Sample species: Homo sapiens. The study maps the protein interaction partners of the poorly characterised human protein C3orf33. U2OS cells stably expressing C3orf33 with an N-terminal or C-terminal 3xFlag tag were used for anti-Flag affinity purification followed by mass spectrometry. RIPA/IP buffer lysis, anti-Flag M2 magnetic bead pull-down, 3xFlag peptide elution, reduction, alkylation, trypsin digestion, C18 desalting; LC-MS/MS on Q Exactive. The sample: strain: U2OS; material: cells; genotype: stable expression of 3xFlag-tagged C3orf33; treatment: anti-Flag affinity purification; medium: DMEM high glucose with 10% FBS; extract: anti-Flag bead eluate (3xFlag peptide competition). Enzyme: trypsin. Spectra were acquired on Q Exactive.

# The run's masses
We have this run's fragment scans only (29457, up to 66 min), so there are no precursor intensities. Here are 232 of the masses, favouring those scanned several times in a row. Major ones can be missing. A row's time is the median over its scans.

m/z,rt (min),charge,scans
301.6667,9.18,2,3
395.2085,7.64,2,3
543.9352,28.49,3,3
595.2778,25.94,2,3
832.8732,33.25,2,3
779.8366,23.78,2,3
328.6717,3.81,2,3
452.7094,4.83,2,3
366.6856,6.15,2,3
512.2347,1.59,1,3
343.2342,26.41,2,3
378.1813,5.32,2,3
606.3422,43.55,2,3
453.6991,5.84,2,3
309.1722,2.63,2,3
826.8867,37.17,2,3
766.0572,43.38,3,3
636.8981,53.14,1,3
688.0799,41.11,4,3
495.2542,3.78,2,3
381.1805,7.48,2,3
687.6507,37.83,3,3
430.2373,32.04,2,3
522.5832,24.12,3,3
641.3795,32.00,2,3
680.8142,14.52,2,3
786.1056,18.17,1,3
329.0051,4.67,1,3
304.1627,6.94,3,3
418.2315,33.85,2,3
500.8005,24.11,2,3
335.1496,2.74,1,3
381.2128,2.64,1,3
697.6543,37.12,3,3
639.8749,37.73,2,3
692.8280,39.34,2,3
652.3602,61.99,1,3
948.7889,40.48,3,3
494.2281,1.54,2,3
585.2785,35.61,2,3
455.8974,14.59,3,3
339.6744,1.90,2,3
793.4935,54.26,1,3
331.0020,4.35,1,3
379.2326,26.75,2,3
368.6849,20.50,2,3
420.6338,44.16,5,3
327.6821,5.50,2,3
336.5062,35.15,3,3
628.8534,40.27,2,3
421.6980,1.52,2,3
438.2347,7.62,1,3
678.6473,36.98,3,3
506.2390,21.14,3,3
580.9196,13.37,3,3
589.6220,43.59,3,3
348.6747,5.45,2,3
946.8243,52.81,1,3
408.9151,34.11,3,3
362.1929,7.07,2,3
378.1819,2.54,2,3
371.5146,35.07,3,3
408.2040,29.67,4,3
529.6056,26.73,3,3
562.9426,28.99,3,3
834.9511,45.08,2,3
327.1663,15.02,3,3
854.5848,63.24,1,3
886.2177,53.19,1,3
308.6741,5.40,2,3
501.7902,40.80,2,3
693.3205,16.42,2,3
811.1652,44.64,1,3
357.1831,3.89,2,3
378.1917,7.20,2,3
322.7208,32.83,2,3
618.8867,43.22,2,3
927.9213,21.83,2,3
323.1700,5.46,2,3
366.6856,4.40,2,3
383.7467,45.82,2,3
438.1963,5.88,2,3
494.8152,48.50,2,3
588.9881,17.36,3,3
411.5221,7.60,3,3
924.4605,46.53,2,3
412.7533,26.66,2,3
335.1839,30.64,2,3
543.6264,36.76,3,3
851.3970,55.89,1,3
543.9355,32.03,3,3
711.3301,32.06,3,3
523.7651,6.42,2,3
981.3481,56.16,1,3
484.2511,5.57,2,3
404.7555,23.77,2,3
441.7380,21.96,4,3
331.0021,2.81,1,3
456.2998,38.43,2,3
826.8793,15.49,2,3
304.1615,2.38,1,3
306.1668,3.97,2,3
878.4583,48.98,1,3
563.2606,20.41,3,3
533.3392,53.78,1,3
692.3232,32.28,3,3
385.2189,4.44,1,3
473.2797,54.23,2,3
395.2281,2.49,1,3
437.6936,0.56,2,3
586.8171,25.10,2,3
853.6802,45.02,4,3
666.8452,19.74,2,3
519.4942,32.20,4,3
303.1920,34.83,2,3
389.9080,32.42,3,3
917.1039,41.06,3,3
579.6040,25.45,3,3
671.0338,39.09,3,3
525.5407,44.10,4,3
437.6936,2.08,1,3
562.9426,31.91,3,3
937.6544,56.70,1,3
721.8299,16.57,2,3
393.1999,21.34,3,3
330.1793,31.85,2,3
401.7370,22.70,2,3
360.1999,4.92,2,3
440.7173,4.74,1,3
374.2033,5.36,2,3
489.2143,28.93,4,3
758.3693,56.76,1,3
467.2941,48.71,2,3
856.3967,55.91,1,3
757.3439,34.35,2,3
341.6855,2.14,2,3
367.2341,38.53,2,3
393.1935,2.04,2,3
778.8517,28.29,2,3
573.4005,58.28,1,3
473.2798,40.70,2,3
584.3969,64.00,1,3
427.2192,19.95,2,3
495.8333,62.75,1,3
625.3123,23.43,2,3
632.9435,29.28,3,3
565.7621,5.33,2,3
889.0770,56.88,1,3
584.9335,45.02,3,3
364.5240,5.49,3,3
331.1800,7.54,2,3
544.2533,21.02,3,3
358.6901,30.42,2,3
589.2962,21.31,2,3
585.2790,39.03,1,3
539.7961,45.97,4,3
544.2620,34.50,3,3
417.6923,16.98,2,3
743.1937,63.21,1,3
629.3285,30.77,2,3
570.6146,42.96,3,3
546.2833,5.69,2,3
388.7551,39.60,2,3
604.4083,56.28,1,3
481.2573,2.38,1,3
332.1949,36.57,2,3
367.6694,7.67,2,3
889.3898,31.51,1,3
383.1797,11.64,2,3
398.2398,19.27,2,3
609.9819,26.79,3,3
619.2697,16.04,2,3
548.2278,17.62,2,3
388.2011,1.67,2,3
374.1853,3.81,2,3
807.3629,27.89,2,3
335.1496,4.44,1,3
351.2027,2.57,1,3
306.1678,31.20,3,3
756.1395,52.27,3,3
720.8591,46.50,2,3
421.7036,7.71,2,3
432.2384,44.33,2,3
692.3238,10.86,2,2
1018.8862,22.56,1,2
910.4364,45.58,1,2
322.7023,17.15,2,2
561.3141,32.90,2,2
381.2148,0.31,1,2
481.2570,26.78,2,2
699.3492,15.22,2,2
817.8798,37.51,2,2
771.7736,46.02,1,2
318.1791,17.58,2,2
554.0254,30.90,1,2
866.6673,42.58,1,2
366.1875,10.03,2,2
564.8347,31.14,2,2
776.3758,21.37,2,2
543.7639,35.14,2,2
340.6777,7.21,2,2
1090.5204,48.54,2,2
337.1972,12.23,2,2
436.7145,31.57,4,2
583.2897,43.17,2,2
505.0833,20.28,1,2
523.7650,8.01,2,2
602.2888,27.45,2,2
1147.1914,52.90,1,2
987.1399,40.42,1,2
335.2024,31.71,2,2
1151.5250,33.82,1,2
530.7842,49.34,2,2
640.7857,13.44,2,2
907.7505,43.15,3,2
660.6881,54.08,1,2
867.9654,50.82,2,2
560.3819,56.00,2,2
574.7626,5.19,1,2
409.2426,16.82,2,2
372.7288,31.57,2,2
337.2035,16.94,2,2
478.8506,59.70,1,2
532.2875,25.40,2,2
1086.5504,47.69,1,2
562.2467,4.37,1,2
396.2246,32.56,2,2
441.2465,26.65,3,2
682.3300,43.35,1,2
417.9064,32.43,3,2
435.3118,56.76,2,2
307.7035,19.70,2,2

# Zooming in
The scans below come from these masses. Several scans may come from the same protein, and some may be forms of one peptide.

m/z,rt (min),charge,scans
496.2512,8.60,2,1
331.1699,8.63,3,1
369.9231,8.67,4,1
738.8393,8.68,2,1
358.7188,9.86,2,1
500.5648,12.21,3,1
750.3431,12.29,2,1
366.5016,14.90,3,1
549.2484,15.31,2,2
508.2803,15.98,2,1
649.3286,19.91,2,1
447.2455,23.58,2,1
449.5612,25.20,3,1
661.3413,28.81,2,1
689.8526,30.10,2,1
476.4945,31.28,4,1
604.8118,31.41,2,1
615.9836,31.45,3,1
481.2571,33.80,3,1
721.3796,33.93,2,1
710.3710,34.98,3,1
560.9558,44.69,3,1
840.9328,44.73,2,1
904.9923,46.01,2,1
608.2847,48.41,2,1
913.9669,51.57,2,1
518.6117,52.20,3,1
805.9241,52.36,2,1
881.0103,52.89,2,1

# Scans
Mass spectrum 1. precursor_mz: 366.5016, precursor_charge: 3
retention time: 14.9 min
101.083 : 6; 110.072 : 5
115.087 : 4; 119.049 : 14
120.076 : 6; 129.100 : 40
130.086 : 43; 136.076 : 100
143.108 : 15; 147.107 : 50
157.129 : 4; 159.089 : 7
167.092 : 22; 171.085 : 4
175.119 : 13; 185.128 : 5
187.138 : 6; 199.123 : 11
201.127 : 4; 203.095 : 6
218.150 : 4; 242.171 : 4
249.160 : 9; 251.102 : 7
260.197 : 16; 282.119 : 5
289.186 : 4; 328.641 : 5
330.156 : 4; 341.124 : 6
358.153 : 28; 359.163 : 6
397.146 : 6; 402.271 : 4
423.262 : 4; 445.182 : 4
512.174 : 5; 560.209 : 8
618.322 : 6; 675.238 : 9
Explained peaks: 260.197 (y2) | 423.262 (y3) | 358.153 (b2) | 445.182 (b3) | 560.209 (b4) | 675.238 (b5) | 130.086 (y1-NH3) | 330.156 (a2) | 282.119 (internal H[+57.0215]S) | 397.146 (internal H[+57.0215]SD) | 512.174 (internal H[+57.0215]SDD) | 110.072 (imm H) | 136.076 (imm Y)
Top candidate: YH[+57.0215]SDDYIK
ID confidence: tentative
Lower-ranked matches: [+57.0215]-YHSDDYIK, doubtful
Source protein: Histone deacetylase 1 (HDAC1, Q13547), if the peptide is right

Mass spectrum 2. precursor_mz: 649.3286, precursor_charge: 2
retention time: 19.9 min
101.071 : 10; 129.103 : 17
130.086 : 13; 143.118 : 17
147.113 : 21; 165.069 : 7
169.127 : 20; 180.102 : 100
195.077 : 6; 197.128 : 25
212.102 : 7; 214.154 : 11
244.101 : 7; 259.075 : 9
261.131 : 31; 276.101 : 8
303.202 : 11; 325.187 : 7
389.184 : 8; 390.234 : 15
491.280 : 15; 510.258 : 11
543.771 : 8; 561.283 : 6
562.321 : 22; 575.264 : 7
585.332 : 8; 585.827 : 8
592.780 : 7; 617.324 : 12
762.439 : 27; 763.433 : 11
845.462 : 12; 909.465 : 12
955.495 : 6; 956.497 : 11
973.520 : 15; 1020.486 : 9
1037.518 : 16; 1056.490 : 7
Explained peaks: 147.113 (y1) | 303.202 (y3) | 390.234 (y4) | 491.280 (y5) | 562.321 (y6) | 762.439 (y8) | 909.465 (y9) | 1037.518 (y10) | 592.780 (y11 2+) | 261.131 (b2) | 389.184 (b3) | 129.103 (y1-H2O) | 130.086 (y1-NH3) | 1020.486 (y10-NH3) | 510.258 (y10-H2O 2+) | 197.128 (b2-CH4SO) | 325.187 (b3-CH4SO) | 617.324 (prec-CH4SO 2+) | 101.071 (imm Q)
Top candidate: LM[+15.9949]QM[+15.9949]SLATSGVK
ID confidence: confident
Lower-ranked matches: none in contention
Source protein: Angiomotin (AMOT, Q4VCS5)

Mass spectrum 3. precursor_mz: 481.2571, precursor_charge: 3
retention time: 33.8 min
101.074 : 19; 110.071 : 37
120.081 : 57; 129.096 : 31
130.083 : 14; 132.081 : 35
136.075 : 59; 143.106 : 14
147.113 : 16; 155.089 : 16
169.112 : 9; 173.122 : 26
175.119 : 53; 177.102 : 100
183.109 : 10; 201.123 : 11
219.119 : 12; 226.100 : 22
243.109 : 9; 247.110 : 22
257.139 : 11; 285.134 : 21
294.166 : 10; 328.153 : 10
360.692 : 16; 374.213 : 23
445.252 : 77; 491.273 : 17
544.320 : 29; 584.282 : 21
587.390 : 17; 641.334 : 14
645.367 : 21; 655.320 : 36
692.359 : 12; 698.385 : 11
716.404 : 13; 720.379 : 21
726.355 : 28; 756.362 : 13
Explained peaks: 175.119 (y1) | 374.213 (y3) | 445.252 (y4) | 544.320 (y5) | 645.367 (y6) | 716.404 (y7) | 285.134 (b2) | 584.282 (b5) | 655.320 (b6) | 726.355 (b7) | 257.139 (a2) | 201.123 (internal TV) | 110.071 (imm H) | 120.081 (imm F)
Top candidate: HFALDAAATVAAQR
ID confidence: confident
Lower-ranked matches: none in contention
Source protein: Angiomotin (AMOT, Q4VCS5)

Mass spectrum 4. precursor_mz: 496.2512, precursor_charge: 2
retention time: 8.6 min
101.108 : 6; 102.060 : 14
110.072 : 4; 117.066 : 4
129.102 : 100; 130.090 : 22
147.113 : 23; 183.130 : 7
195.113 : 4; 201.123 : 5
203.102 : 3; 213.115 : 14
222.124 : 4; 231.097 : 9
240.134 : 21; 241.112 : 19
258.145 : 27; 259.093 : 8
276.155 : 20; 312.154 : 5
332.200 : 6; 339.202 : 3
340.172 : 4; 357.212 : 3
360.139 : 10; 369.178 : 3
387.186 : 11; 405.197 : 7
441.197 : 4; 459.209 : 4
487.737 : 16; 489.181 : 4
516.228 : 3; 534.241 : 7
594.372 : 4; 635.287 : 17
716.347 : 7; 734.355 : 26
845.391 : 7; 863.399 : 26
Explained peaks: 147.113 (y1) | 276.155 (y2) | 405.197 (y3) | 534.241 (y4) | 635.287 (y5) | 734.355 (y6) | 863.399 (y7) | 258.145 (b2) | 357.212 (b3) | 716.347 (b6) | 845.391 (b7) | 129.102 (y1-H2O) | 387.186 (y3-H2O) | 516.228 (y4-H2O) | 240.134 (b2-H2O) | 339.202 (b3-H2O) | 101.108 (a1) | 487.737 (prec-NH3 2+) | 201.123 (internal VT) | 203.102 (internal TE-CO) | 231.097 (internal TE) | 259.093 (internal EE) | 360.139 (internal TEE) | 459.209 (internal EVTE) | 489.181 (internal TEEE)
Top candidate: KEVTEEEK
ID confidence: confident
Lower-ranked matches: none in contention
Source protein: Histone deacetylase 1 (HDAC1, Q13547)

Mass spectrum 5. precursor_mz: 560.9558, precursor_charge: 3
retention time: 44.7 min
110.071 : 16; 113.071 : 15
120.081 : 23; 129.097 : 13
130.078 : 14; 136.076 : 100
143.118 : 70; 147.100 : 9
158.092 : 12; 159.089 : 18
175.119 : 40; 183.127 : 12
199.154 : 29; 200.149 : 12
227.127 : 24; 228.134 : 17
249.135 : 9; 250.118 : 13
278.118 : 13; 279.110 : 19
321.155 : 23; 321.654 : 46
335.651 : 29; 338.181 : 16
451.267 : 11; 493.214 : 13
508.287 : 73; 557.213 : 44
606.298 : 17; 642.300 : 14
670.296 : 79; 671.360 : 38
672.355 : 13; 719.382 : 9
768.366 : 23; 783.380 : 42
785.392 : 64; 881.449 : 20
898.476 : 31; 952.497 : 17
Explained peaks: 175.119 (y1) | 338.181 (y2) | 451.267 (y3) | 508.287 (y4) | 785.392 (y6) | 898.476 (y7) | 557.213 (b4) | 279.110 (b4 2+) | 670.296 (b5) | 335.651 (b5 2+) | 783.380 (b6) | 158.092 (y1-NH3) | 321.155 (y2-NH3) | 768.366 (y6-NH3) | 881.449 (y7-NH3) | 493.214 (b4-CH4SO) | 606.298 (b5-CH4SO) | 719.382 (b6-CH4SO) | 278.118 (a2) | 642.300 (a5) | 228.134 (internal NL) | 110.071 (imm H) | 136.076 (imm Y)
Top candidate: [+57.0215]-M[+15.9949]THNLLLNYGLYR
ID confidence: tentative
Lower-ranked matches: M[+15.9949]TH[+57.0215]NLLLNYGLYR, doubtful
Source protein: Histone deacetylase 1 (HDAC1, Q13547) (or a close relative), if the peptide is right

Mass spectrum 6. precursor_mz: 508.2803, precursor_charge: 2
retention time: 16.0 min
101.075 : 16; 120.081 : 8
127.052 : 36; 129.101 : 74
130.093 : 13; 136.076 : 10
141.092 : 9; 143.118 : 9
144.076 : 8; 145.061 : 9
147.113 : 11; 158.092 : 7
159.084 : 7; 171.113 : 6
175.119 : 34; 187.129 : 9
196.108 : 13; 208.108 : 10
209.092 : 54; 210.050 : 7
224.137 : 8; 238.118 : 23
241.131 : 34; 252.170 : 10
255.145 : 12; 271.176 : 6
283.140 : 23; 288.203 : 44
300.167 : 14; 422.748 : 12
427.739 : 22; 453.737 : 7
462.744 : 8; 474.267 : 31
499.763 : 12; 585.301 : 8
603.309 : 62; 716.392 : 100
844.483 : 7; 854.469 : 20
Explained peaks: 175.119 (y1) | 288.203 (y2) | 474.267 (y4) | 603.309 (y5) | 716.392 (y6) | 844.483 (y7) | 422.748 (y7 2+) | 300.167 (b2) | 158.092 (y1-NH3) | 271.176 (y2-NH3) | 585.301 (y5-H2O) | 283.140 (b2-NH3) | 144.076 (a1) | 499.763 (prec-NH3 2+)
Top candidate: [+57.0215]-NKLEGEIR
ID confidence: fairly confident
Lower-ranked matches: none in contention
Source protein: Angiomotin (AMOT, Q4VCS5) (or a close relative)

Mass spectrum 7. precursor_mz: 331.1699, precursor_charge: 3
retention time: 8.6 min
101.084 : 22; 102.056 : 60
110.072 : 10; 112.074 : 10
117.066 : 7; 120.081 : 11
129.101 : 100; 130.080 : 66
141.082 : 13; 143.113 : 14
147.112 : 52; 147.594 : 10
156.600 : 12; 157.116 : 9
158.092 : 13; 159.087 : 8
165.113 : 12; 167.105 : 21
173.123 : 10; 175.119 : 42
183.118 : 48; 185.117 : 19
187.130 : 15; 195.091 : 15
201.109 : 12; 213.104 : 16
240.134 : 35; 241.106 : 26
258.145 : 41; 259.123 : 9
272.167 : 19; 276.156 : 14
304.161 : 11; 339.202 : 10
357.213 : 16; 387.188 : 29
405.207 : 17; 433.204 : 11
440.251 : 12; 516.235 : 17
The same neutral mass as scan 4, at another charge and at about the same time. Recurring here: that scan's b2, b3, y1 and y2.
Explained peaks: 147.112 (y1) | 276.156 (y2) | 258.145 (b2) | 357.213 (b3) | 129.101 (y1-H2O) | 387.188 (y3-H2O) | 516.235 (y4-H2O) | 240.134 (b2-H2O) | 339.202 (b3-H2O) | 440.251 (b4-H2O) | 102.056 (imm E)
Top candidate: KEVTEEEK
ID confidence: fairly confident
Lower-ranked matches: none in contention
Source protein: Histone deacetylase 1 (HDAC1, Q13547)

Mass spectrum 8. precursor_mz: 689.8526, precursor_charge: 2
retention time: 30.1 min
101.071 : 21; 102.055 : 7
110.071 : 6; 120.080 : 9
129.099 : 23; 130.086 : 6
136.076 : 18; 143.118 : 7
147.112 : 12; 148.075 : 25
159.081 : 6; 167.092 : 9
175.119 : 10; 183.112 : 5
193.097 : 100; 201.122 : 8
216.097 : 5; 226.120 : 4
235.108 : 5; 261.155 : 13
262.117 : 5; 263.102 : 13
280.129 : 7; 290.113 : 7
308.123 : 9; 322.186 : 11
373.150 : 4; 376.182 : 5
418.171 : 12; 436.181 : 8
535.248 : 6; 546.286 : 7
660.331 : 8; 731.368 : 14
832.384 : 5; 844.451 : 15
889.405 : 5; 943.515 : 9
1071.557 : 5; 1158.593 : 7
Explained peaks: 147.112 (y1) | 261.155 (y2) | 376.182 (y3) | 546.286 (y5) | 660.331 (y6) | 731.368 (y7) | 844.451 (y8) | 943.515 (y9) | 308.123 (b2) | 436.181 (b3) | 535.248 (b4) | 130.086 (y1-NH3) | 290.113 (b2-H2O) | 418.171 (b3-H2O) | 193.097 (a1) | 280.129 (a2) | 216.097 (internal SQ) | 101.071 (imm Q) | 136.076 (imm Y)
Top candidate: [+57.0215]-YSQVLANGLDNK
ID confidence: leaning
Lower-ranked matches: none in contention
Source protein: Small ribosomal subunit protein uS13 (RPS18, P62269), if the peptide is right

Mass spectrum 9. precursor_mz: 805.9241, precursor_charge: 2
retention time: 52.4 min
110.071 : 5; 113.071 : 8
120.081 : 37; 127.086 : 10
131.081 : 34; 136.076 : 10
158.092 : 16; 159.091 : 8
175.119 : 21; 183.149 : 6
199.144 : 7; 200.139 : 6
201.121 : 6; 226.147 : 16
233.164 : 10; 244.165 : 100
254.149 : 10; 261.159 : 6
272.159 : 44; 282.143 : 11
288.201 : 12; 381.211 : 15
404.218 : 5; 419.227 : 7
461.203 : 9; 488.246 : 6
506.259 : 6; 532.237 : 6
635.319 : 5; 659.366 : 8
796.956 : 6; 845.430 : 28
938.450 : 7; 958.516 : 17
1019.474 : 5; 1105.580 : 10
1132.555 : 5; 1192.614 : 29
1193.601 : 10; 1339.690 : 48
Explained peaks: 175.119 (y1) | 288.201 (y2) | 659.366 (y5) | 845.430 (y7) | 958.516 (y8) | 1105.580 (y9) | 1192.614 (y10) | 1339.690 (y11) | 272.159 (b2) | 419.227 (b3) | 506.259 (b4) | 158.092 (y1-NH3) | 254.149 (b2-H2O) | 488.246 (b4-H2O) | 635.319 (b5-H2O) | 131.081 (a1) | 244.165 (a2) | 233.164 (internal LF-CO) | 261.159 (internal LF) | 120.081 (imm F)
Top candidate: [+57.0215]-TLFSFLGEIEELR
ID confidence: tentative
Lower-ranked matches: none in contention
Source protein: Isoform 2 of Splicing regulatory glutamine/lysine-rich protein 1 (SREK1, Q8WXA9-2), if the peptide is right

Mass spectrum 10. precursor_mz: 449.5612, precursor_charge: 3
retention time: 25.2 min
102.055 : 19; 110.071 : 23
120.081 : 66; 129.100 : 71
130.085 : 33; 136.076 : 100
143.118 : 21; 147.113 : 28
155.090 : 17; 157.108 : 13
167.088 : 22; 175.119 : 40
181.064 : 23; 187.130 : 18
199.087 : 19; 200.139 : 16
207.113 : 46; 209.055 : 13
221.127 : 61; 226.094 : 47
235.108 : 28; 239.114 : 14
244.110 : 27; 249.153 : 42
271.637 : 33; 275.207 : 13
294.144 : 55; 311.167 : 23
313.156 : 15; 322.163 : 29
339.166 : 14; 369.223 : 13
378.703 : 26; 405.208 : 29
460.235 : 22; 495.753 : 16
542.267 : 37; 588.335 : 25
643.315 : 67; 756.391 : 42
Explained peaks: 175.119 (y1) | 405.208 (y3) | 542.267 (y4) | 271.637 (y4 2+) | 643.315 (y5) | 322.163 (y5 2+) | 378.703 (y6 2+) | 460.235 (y7 2+) | 495.753 (y8 2+) | 157.108 (y1-H2O) | 313.156 (y5-H2O 2+) | 339.166 (b3-H2O) | 102.055 (a1) | 207.113 (internal AY-CO) | 235.108 (internal AY) | 239.114 (internal TH) | 110.071 (imm H) | 136.076 (imm Y)
Top candidate: ENIAYLTHTER
ID confidence: confident
Lower-ranked matches: none in contention
Source protein: Tuftelin-interacting protein 11 (TFIP11, Q9UBB9)

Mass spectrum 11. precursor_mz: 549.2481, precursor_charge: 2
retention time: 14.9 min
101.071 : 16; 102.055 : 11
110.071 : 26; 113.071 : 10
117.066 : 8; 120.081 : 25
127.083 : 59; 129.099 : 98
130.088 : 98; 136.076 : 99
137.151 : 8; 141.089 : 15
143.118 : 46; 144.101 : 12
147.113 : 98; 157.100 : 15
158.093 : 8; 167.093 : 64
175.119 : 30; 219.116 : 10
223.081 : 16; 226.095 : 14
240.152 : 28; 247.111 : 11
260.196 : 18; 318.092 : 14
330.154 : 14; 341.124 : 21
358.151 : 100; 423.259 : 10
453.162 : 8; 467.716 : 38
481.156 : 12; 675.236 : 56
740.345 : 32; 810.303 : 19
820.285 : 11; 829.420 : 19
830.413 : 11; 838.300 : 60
Explained peaks: 147.113 (y1) | 260.196 (y2) | 423.259 (y3) | 740.345 (y6) | 467.716 (y7 2+) | 358.151 (b2) | 675.236 (b5) | 838.300 (b6) | 130.088 (y1-NH3) | 820.285 (b6-H2O) | 330.154 (a2) | 810.303 (a6) | 318.092 (internal SDD) | 481.156 (internal SDDY) | 110.071 (imm H) | 136.076 (imm Y)
Top candidate: YH[+57.0215]SDDYIK
ID confidence: leaning
Lower-ranked matches: none in contention
Source protein: Histone deacetylase 1 (HDAC1, Q13547), if the peptide is right

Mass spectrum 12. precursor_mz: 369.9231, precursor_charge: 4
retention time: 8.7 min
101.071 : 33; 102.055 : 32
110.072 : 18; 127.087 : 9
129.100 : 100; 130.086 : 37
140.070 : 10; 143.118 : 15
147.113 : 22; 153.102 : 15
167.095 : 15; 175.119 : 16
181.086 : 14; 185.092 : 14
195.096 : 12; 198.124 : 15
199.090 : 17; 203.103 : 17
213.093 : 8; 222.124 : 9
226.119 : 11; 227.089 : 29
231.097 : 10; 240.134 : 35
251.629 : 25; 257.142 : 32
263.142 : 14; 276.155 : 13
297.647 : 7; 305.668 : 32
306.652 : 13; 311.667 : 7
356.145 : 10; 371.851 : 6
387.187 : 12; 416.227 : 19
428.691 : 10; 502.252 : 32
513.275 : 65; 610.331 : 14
Explained peaks: 147.113 (y1) | 276.155 (y2) | 203.103 (y3 2+) | 502.252 (y4) | 251.629 (y4 2+) | 231.097 (b2) | 129.100 (y1-H2O) | 130.086 (y1-NH3) | 387.187 (y3-H2O) | 356.145 (internal PEE) | 102.055 (imm E)
Top candidate: TEDEKEKDPEEK
ID confidence: fairly confident
Lower-ranked matches: none in contention
Source protein: Histone deacetylase 1 (HDAC1, Q13547)

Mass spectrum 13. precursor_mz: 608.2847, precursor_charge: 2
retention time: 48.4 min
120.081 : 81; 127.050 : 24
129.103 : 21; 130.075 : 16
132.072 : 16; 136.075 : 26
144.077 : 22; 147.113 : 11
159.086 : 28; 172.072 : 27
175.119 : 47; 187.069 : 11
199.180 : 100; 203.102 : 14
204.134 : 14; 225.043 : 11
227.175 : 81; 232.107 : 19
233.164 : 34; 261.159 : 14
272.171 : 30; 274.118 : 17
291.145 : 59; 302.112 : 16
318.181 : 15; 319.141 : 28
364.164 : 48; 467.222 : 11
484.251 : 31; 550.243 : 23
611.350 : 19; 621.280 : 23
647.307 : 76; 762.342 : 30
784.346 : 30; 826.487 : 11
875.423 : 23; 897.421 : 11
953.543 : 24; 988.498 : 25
Explained peaks: 147.113 (y1) | 204.134 (y2) | 364.164 (y3) | 550.243 (y4) | 621.280 (y5) | 784.346 (y6) | 897.421 (y7) | 172.072 (b1) | 319.141 (b2) | 129.103 (y1-H2O) | 302.112 (b2-NH3) | 144.077 (a1) | 291.145 (a2) | 120.081 (imm F) | 136.075 (imm Y)
Top candidate: [+57.0215]-NFLYAWC[+57.0215]GK
ID confidence: leaning
Lower-ranked matches: none in contention
Source protein: ATP-dependent RNA helicase A (DHX9, Q08211), if the peptide is right

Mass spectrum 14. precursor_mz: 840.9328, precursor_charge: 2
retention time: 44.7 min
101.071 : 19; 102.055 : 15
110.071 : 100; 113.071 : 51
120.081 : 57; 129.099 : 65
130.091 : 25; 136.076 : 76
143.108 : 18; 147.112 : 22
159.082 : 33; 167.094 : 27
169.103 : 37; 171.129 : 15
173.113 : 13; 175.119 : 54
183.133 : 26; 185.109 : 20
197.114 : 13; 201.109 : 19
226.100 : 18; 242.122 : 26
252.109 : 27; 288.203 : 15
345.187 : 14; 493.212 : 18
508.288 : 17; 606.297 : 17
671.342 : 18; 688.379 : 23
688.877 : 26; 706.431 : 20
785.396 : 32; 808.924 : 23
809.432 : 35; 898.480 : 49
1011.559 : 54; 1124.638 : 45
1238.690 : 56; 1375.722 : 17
Explained peaks: 175.119 (y1) | 508.288 (y4) | 671.342 (y5) | 785.396 (y6) | 898.480 (y7) | 1011.559 (y8) | 1124.638 (y9) | 1238.690 (y10) | 688.379 (y11 2+) | 493.212 (b4-CH4SO) | 606.297 (b5-CH4SO) | 252.109 (internal HN) | 110.071 (imm H) | 136.076 (imm Y) | 688.877 (y11 2+ M+1)
Top candidate: [+57.0215]-M[+15.9949]THNLLLNYGLYR
ID confidence: tentative
Lower-ranked matches: M[+15.9949]TH[+57.0215]NLLLNYGLYR, doubtful
Source protein: Histone deacetylase 1 (HDAC1, Q13547) (or a close relative), if the peptide is right

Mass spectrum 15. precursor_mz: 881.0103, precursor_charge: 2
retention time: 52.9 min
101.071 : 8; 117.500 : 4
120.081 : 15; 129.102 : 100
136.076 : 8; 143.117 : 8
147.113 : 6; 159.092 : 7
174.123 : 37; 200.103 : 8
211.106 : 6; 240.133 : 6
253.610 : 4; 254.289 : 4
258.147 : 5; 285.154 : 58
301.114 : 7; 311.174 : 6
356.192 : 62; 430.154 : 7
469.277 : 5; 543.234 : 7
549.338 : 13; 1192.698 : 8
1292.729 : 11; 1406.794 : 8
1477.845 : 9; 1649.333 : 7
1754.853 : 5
Explained peaks: 147.113 (y1) | 549.338 (y5) | 285.154 (b2) | 356.192 (b3) | 469.277 (b4) | 129.102 (a1) | 200.103 (internal QA) | 101.071 (imm Q) | 120.081 (imm F)
Top candidate: [+57.0215]-VQALTTDISLIFAALK
ID confidence: tentative
Lower-ranked matches: none in contention
Source protein: La-related protein 1 (LARP1, Q6PKG0), if the peptide is right

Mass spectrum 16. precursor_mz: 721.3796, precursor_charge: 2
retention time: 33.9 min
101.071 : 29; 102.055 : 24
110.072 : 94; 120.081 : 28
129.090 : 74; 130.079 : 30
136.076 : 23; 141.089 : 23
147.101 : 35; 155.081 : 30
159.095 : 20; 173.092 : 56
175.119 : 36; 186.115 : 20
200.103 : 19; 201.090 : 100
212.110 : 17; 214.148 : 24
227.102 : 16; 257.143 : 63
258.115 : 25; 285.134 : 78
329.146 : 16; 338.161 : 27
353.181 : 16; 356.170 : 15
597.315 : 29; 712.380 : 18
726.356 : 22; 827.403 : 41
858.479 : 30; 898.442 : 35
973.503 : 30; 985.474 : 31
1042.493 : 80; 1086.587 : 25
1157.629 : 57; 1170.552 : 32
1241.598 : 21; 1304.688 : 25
The same neutral mass as scan 3, in a different charge state and at about the same time. Shared peaks include that scan's b2, b7 and y1.
Explained peaks: 175.119 (y1) | 858.479 (y9) | 973.503 (y10) | 1086.587 (y11) | 1157.629 (y12) | 1304.688 (y13) | 285.134 (b2) | 356.170 (b3) | 726.356 (b7) | 898.442 (b9) | 338.161 (b3-H2O) | 712.380 (prec-H2O 2+) | 155.081 (internal AT-H2O) | 173.092 (internal AT) | 200.103 (internal AQ) | 329.146 (internal DAAA) | 101.071 (imm Q) | 110.072 (imm H) | 120.081 (imm F)
Top candidate: HFALDAAATVAAQR
ID confidence: confident
Lower-ranked matches: none in contention
Source protein: Angiomotin (AMOT, Q4VCS5)

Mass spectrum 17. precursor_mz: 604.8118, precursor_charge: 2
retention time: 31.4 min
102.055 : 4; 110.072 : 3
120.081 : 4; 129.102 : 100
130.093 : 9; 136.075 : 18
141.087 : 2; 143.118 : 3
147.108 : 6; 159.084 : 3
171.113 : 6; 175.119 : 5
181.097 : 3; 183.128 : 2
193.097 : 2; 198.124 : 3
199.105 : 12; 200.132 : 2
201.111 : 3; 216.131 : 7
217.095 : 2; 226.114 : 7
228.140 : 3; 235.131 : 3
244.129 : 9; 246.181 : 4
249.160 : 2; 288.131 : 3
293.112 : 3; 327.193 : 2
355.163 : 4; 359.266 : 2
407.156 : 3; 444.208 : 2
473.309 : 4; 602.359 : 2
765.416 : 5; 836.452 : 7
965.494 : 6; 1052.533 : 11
Explained peaks: 246.181 (y2) | 359.266 (y3) | 473.309 (y4) | 765.416 (y6) | 836.452 (y7) | 965.494 (y8) | 1052.533 (y9) | 244.129 (b2) | 444.208 (b4) | 355.163 (b3-H2O) | 129.102 (a1) | 293.112 (internal YE) | 407.156 (internal YEN) | 102.055 (imm E) | 136.075 (imm Y)
Top candidate: [+57.0215]-VSEAYENLVK
ID confidence: fairly confident
Lower-ranked matches: none in contention
Source protein: Angiomotin (AMOT, Q4VCS5)

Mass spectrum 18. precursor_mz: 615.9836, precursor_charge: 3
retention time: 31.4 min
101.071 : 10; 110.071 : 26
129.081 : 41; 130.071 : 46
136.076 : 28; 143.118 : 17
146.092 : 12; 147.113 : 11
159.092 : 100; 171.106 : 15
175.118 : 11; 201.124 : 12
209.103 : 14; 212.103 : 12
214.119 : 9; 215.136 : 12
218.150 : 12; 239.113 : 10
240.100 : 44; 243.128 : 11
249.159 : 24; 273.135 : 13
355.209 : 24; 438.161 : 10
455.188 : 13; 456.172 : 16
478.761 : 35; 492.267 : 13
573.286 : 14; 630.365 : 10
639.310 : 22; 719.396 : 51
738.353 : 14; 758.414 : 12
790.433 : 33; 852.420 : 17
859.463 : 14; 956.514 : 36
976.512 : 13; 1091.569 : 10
Explained peaks: 147.113 (y1) | 218.150 (y2) | 355.209 (y3) | 492.267 (y4) | 719.396 (y7) | 790.433 (y8) | 976.512 (y9) | 201.124 (y2-NH3) | 239.113 (b2-H2O) | 240.100 (b2-NH3) | 455.188 (b4-H2O) | 456.172 (b4-NH3) | 639.310 (b6-H2O) | 852.420 (b8-H2O) | 101.071 (a1) | 209.103 (internal HA) | 214.119 (internal VN) | 110.071 (imm H) | 159.092 (imm W)
Top candidate: QQTDIAVNWAGGLHHAK
ID confidence: fairly confident
Lower-ranked matches: none in contention
Source protein: Histone deacetylase 1 (HDAC1, Q13547)

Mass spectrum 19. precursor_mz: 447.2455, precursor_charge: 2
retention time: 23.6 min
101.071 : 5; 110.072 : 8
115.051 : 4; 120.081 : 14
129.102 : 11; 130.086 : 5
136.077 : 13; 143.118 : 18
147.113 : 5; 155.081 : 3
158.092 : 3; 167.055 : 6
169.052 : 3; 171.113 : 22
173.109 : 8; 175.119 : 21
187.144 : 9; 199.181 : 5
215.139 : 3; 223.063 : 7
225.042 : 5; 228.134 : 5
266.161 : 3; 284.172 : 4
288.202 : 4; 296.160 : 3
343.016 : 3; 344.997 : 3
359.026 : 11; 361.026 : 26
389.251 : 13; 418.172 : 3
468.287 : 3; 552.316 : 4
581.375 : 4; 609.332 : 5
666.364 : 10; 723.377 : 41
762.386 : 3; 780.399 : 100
Explained peaks: 175.119 (y1) | 288.202 (y2) | 389.251 (y3) | 552.316 (y4) | 609.332 (y5) | 666.364 (y6) | 723.377 (y7) | 780.399 (y8) | 171.113 (b2) | 228.134 (b3) | 158.092 (y1-NH3) | 762.386 (y8-H2O) | 143.118 (a2) | 115.051 (internal GG) | 187.144 (internal TI-CO) | 215.139 (internal TI) | 136.077 (imm Y)
Top candidate: LGGGGYTIR
ID confidence: confident
Lower-ranked matches: none in contention
Source protein: Histone deacetylase 1 (HDAC1, Q13547) (or a close relative)

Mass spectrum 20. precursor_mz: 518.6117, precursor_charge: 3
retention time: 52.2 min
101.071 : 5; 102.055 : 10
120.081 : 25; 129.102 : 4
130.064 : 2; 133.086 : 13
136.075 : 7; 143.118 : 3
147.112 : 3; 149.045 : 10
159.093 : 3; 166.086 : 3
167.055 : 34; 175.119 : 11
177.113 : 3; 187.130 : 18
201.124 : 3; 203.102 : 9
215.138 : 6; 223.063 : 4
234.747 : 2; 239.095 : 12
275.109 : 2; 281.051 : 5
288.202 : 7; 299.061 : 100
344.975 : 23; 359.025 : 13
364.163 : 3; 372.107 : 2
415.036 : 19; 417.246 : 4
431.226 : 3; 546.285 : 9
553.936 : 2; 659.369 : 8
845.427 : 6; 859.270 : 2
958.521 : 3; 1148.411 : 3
Explained peaks: 175.119 (y1) | 288.202 (y2) | 417.246 (y3) | 546.285 (y4) | 659.369 (y5) | 845.427 (y7) | 958.521 (y8) | 215.138 (b2) | 431.226 (b4-H2O) | 102.055 (imm E) | 120.081 (imm F)
Top candidate: TLFSFLGEIEELR
ID confidence: confident
Lower-ranked matches: none in contention
Source protein: Isoform 2 of Splicing regulatory glutamine/lysine-rich protein 1 (SREK1, Q8WXA9-2)

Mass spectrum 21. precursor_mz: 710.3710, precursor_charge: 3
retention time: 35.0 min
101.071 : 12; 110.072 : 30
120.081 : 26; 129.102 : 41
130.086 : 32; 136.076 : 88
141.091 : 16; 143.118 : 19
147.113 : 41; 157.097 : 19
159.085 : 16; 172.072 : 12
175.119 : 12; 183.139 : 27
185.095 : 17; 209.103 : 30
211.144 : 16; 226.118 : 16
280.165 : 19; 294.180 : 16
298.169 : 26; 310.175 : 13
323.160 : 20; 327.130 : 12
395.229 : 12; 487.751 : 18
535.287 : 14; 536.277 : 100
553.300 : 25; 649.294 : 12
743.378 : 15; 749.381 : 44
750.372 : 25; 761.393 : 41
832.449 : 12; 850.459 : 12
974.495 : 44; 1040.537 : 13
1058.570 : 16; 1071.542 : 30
Explained peaks: 147.113 (y1) | 310.175 (y2) | 749.381 (y6) | 974.495 (y8) | 487.751 (y8 2+) | 1071.542 (y9) | 536.277 (y9 2+) | 209.103 (b2) | 761.393 (b8) | 1058.570 (b11) | 129.102 (y1-H2O) | 130.086 (y1-NH3) | 743.378 (b8-H2O) | 211.144 (internal PL) | 226.118 (internal PQ) | 294.180 (internal PPV) | 327.130 (internal PND) | 395.229 (internal PPVT) | 553.300 (internal PPVTSA) | 649.294 (internal PPQPND) | 101.071 (imm Q) | 110.072 (imm H) | 136.076 (imm Y)
Top candidate: AHPPVTSAPLSPPQPNDLYK
ID confidence: fairly confident
Lower-ranked matches: none in contention
Source protein: Angiomotin (AMOT, Q4VCS5)

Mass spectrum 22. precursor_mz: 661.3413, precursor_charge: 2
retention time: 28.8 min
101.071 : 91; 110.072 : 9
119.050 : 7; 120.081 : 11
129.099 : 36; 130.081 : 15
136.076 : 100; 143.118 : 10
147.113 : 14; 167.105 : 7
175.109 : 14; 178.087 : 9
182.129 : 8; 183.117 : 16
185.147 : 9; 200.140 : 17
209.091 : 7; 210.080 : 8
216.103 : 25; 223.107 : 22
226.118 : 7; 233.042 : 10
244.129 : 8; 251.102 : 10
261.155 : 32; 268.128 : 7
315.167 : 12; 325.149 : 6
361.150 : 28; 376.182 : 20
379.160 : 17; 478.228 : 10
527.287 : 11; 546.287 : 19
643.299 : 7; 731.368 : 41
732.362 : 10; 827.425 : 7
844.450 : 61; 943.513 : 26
Explained peaks: 147.113 (y1) | 261.155 (y2) | 376.182 (y3) | 546.287 (y5) | 731.368 (y7) | 844.450 (y8) | 943.513 (y9) | 251.102 (b2) | 379.160 (b3) | 478.228 (b4) | 244.129 (y2-NH3) | 643.299 (y6-NH3) | 827.425 (y8-NH3) | 527.287 (y10-H2O 2+) | 361.150 (b3-H2O) | 223.107 (a2) | 315.167 (internal SQV) | 101.071 (imm Q) | 136.076 (imm Y)
Top candidate: YSQVLANGLDNK
ID confidence: confident
Lower-ranked matches: none in contention
Source protein: Small ribosomal subunit protein uS13 (RPS18, P62269)

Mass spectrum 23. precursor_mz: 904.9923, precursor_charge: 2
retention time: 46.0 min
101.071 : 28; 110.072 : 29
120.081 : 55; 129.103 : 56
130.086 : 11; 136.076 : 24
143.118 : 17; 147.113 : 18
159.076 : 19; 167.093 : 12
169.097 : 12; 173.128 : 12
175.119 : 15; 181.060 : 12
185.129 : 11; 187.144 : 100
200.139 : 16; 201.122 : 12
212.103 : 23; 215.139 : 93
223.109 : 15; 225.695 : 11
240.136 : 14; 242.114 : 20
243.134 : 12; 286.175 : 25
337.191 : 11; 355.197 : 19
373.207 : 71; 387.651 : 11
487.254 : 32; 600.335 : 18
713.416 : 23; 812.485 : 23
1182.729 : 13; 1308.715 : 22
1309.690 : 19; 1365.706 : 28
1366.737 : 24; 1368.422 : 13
Explained peaks: 147.113 (y1) | 487.254 (y4) | 600.335 (y5) | 713.416 (y6) | 812.485 (y7) | 1308.715 (y12) | 215.139 (b2) | 286.175 (b3) | 373.207 (b4) | 129.103 (y1-H2O) | 130.086 (y1-NH3) | 355.197 (b4-H2O) | 187.144 (a2) | 159.076 (internal AS) | 185.129 (internal LA) | 212.103 (internal NP)
Top candidate: TLASAGGPDNLVLLNPEK
ID confidence: confident
Lower-ranked matches: none in contention
Source protein: Alpha-adducin (ADD1, P35611)

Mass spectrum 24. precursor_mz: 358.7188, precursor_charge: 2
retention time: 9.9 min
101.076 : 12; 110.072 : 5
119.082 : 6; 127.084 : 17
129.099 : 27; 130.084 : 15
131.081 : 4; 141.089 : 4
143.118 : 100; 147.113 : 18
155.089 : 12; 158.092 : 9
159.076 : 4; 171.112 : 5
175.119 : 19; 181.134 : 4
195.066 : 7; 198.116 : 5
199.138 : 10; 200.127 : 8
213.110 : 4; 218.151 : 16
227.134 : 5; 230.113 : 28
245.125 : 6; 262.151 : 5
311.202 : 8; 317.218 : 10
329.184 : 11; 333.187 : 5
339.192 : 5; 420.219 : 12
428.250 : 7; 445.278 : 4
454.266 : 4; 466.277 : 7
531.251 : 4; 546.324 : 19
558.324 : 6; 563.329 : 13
Explained peaks: 147.113 (y1) | 317.218 (y3) | 445.278 (y4) | 159.076 (b2) | 130.084 (y1-NH3) | 428.250 (y4-NH3) | 131.081 (a2)
Top candidate: TGIQGLK
ID confidence: tentative
Lower-ranked matches: none in contention

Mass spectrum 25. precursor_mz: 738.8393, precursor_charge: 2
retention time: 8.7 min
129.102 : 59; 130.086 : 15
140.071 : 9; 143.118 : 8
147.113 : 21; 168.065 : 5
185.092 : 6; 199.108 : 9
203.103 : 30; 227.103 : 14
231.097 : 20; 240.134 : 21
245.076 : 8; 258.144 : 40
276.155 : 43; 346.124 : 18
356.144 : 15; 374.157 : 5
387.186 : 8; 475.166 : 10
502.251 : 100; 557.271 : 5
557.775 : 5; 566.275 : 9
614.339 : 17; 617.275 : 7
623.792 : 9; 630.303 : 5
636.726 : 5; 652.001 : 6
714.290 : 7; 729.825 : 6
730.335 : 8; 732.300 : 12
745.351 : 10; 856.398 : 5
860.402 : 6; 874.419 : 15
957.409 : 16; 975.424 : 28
Same neutral mass as scan 12, at another charge and at about the same time. The peaks in common include scan 12's b2, y1, y2 and y4.
Explained peaks: 147.113 (y1) | 276.155 (y2) | 502.251 (y4) | 617.275 (y5) | 874.419 (y7) | 566.275 (y9 2+) | 623.792 (y10 2+) | 231.097 (b2) | 346.124 (b3) | 475.166 (b4) | 732.300 (b6) | 860.402 (b7) | 975.424 (b8) | 129.102 (y1-H2O) | 130.086 (y1-NH3) | 258.144 (y2-H2O) | 387.186 (y3-H2O) | 856.398 (y7-H2O) | 557.271 (y9-H2O 2+) | 714.290 (b6-H2O) | 957.409 (b8-H2O) | 203.103 (a2) | 729.825 (prec-H2O 2+) | 199.108 (internal PE-CO) | 227.103 (internal PE) | 245.076 (internal ED) | 356.144 (internal PEE) | 557.775 (y9-H2O 2+ M+1)
Top candidate: TEDEKEKDPEEK
ID confidence: confident
Lower-ranked matches: none in contention
Source protein: Histone deacetylase 1 (HDAC1, Q13547)

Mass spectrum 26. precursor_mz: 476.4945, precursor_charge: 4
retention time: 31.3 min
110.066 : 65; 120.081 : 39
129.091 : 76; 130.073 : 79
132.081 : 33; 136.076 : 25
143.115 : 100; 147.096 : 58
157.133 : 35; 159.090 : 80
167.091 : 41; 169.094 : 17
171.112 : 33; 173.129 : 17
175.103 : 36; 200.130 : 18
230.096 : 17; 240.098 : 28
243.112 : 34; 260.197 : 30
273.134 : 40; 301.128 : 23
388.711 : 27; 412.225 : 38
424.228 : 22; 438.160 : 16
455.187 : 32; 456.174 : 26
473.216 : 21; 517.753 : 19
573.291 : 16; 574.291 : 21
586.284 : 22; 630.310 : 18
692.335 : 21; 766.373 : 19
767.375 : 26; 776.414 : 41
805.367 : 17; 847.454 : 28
Explained peaks: 412.225 (y3) | 776.414 (y7) | 388.711 (y7 2+) | 847.454 (y8) | 424.228 (y8 2+) | 574.291 (y10 2+) | 586.284 (b5) | 240.098 (b2-NH3) | 455.187 (b4-H2O) | 456.174 (b4-NH3) | 159.090 (imm W)
Top candidate: QQTDIAVNWAGGLHH[+57.0215]AK
ID confidence: doubtful
Lower-ranked matches: none in contention
Source protein: Histone deacetylase 1 (HDAC1, Q13547), if the peptide is right

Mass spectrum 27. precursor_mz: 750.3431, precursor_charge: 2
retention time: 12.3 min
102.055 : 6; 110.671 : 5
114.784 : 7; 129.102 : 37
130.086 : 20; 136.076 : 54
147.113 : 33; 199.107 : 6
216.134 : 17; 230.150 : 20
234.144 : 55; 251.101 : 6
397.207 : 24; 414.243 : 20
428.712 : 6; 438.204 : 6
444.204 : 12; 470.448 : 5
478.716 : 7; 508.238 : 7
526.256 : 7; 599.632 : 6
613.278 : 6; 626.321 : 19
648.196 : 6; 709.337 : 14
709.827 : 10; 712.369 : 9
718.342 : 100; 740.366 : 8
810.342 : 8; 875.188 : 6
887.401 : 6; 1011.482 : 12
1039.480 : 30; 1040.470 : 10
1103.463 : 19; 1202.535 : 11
Explained peaks: 147.113 (y1) | 234.144 (y2) | 397.207 (y3) | 526.256 (y4) | 613.278 (y5) | 414.243 (b3) | 626.321 (b5) | 740.366 (b6) | 887.401 (b7) | 444.204 (b7 2+) | 1103.463 (b9) | 129.102 (y1-H2O) | 130.086 (y1-NH3) | 216.134 (y2-H2O) | 508.238 (y4-H2O) | 478.716 (b8-H2O 2+) | 1039.480 (b9-CH4SO) | 1202.535 (b10-CH4SO) | 230.150 (a2) | 712.369 (a6) | 718.342 (prec-CH4SO 2+) | 251.101 (internal YS) | 102.055 (imm E) | 136.076 (imm Y)
Top candidate: [+57.0215]-SIRPDNM[+15.9949]SEYSK
ID confidence: leaning
Lower-ranked matches: none in contention
Source protein: Histone deacetylase 1 (HDAC1, Q13547) (or a close relative), if the peptide is right

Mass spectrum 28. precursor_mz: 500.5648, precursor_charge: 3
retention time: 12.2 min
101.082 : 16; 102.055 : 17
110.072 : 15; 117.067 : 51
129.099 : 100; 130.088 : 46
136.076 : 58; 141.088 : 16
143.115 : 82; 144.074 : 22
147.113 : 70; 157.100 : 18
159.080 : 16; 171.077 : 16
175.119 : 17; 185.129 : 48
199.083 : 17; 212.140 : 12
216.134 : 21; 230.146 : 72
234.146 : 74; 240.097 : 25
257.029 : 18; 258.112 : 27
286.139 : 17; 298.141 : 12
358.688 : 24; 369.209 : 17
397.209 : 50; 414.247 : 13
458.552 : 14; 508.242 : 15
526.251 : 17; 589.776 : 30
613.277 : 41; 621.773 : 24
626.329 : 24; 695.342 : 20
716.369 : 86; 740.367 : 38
Explained peaks: 147.113 (y1) | 234.146 (y2) | 397.209 (y3) | 526.251 (y4) | 613.277 (y5) | 621.773 (y10 2+) | 414.247 (b3) | 626.329 (b5) | 740.367 (b6) | 130.088 (y1-NH3) | 216.134 (y2-H2O) | 508.242 (y4-H2O) | 298.141 (y5-H2O 2+) | 589.776 (y10-CH4SO 2+) | 117.067 (a1) | 230.146 (a2) | 102.055 (imm E) | 136.076 (imm Y)
Top candidate: [+57.0215]-SIRPDNM[+15.9949]SEYSK
ID confidence: leaning
Lower-ranked matches: none in contention
Source protein: Histone deacetylase 1 (HDAC1, Q13547) (or a close relative), if the peptide is right

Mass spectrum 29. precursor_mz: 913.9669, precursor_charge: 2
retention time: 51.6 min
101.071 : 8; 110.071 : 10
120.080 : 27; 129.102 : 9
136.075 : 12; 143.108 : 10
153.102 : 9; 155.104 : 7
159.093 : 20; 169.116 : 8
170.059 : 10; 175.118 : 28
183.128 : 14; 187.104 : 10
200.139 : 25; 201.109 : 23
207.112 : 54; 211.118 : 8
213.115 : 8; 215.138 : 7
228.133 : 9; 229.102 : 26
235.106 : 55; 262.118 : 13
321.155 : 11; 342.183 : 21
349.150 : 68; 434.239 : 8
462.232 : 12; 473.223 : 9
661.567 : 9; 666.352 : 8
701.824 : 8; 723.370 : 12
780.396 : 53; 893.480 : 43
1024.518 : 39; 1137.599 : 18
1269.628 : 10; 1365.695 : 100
Against scan 19, the neutral mass is about 933.44 Da heavier. The peaks in common include scan 19's y1, y6, y7 and y8.
Explained peaks: 175.118 (y1) | 666.352 (y6) | 723.370 (y7) | 780.396 (y8) | 893.480 (y9) | 1024.518 (y10) | 1137.599 (y11) | 1365.695 (y13) | 235.106 (b2) | 349.150 (b3) | 462.232 (b4) | 207.112 (a2) | 321.155 (a3) | 434.239 (a4) | 200.139 (internal NL-CO) | 215.138 (internal TI) | 228.133 (internal NL) | 262.118 (internal FN) | 342.183 (internal LPM) | 473.223 (internal PMLM) | 120.080 (imm F) | 136.075 (imm Y)
Top candidate: SFNLPMLMLGGGGYTIR
ID confidence: confident
Lower-ranked matches: none in contention
Source protein: Histone deacetylase 1 (HDAC1, Q13547)

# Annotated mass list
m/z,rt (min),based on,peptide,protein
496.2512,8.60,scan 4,KEVTEEEK,HDAC1
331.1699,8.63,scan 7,KEVTEEEK,HDAC1
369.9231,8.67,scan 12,TEDEKEKDPEEK,HDAC1
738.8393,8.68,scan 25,TEDEKEKDPEEK,HDAC1
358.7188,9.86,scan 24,TGIQGLK (uncertain),-
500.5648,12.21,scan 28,[+57.0215]-SIRPDNM[+15.9949]SEYSK (uncertain),"HDAC1 (or a close relative), if the peptide is right"
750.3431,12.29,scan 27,[+57.0215]-SIRPDNM[+15.9949]SEYSK (uncertain),"HDAC1 (or a close relative), if the peptide is right"
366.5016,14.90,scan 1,YH[+57.0215]SDDYIK (only a guess),"HDAC1, if the peptide is right"
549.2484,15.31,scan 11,YH[+57.0215]SDDYIK (uncertain),"HDAC1, if the peptide is right"
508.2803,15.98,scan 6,[+57.0215]-NKLEGEIR,AMOT (or a close relative)
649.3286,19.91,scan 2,LM[+15.9949]QM[+15.9949]SLATSGVK,AMOT
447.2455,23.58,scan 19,LGGGGYTIR,HDAC1 (or a close relative)
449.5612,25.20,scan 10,ENIAYLTHTER,TFIP11
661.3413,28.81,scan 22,YSQVLANGLDNK,RPS18
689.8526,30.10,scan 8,[+57.0215]-YSQVLANGLDNK (uncertain),"RPS18, if the peptide is right"
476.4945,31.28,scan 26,QQTDIAVNWAGGLHH[+57.0215]AK (only a guess),"HDAC1, if the peptide is right"
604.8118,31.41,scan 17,[+57.0215]-VSEAYENLVK,AMOT
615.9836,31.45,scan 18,QQTDIAVNWAGGLHHAK,HDAC1
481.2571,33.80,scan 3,HFALDAAATVAAQR,AMOT
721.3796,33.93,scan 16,HFALDAAATVAAQR,AMOT
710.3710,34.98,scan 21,AHPPVTSAPLSPPQPNDLYK,AMOT
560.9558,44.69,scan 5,[+57.0215]-M[+15.9949]THNLLLNYGLYR (uncertain),"HDAC1 (or a close relative), if the peptide is right"
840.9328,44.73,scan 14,[+57.0215]-M[+15.9949]THNLLLNYGLYR (only a guess),"HDAC1 (or a close relative), if the peptide is right"
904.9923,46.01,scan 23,TLASAGGPDNLVLLNPEK,ADD1
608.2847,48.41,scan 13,[+57.0215]-NFLYAWC[+57.0215]GK (uncertain),"DHX9, if the peptide is right"
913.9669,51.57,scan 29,SFNLPMLMLGGGGYTIR,HDAC1
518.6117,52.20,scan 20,TLFSFLGEIEELR,SREK1
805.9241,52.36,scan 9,[+57.0215]-TLFSFLGEIEELR (uncertain),"SREK1, if the peptide is right"
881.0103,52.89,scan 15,[+57.0215]-VQALTTDISLIFAALK (only a guess),"LARP1, if the peptide is right"

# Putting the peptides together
- Scans 2, 3, 6, 16, 17 and 21: 5 peptides of Angiomotin (AMOT, Q4VCS5). These scans cover residues 178-209, 472-481, 495-502 and 693-706 of its 1084 residues. 1 of the peptides could also come from a close relative.
- Scans 4, 7, 12, 18, 19, 25 and 29: 5 peptides of Histone deacetylase 1 (HDAC1, Q13547). These scans cover residues 127-143, 290-306 and 445-464 of its 482 residues. 1 of the peptides could also come from a close relative. Scans 1, 5, 11, 14, 26, 27 and 28 may belong here too.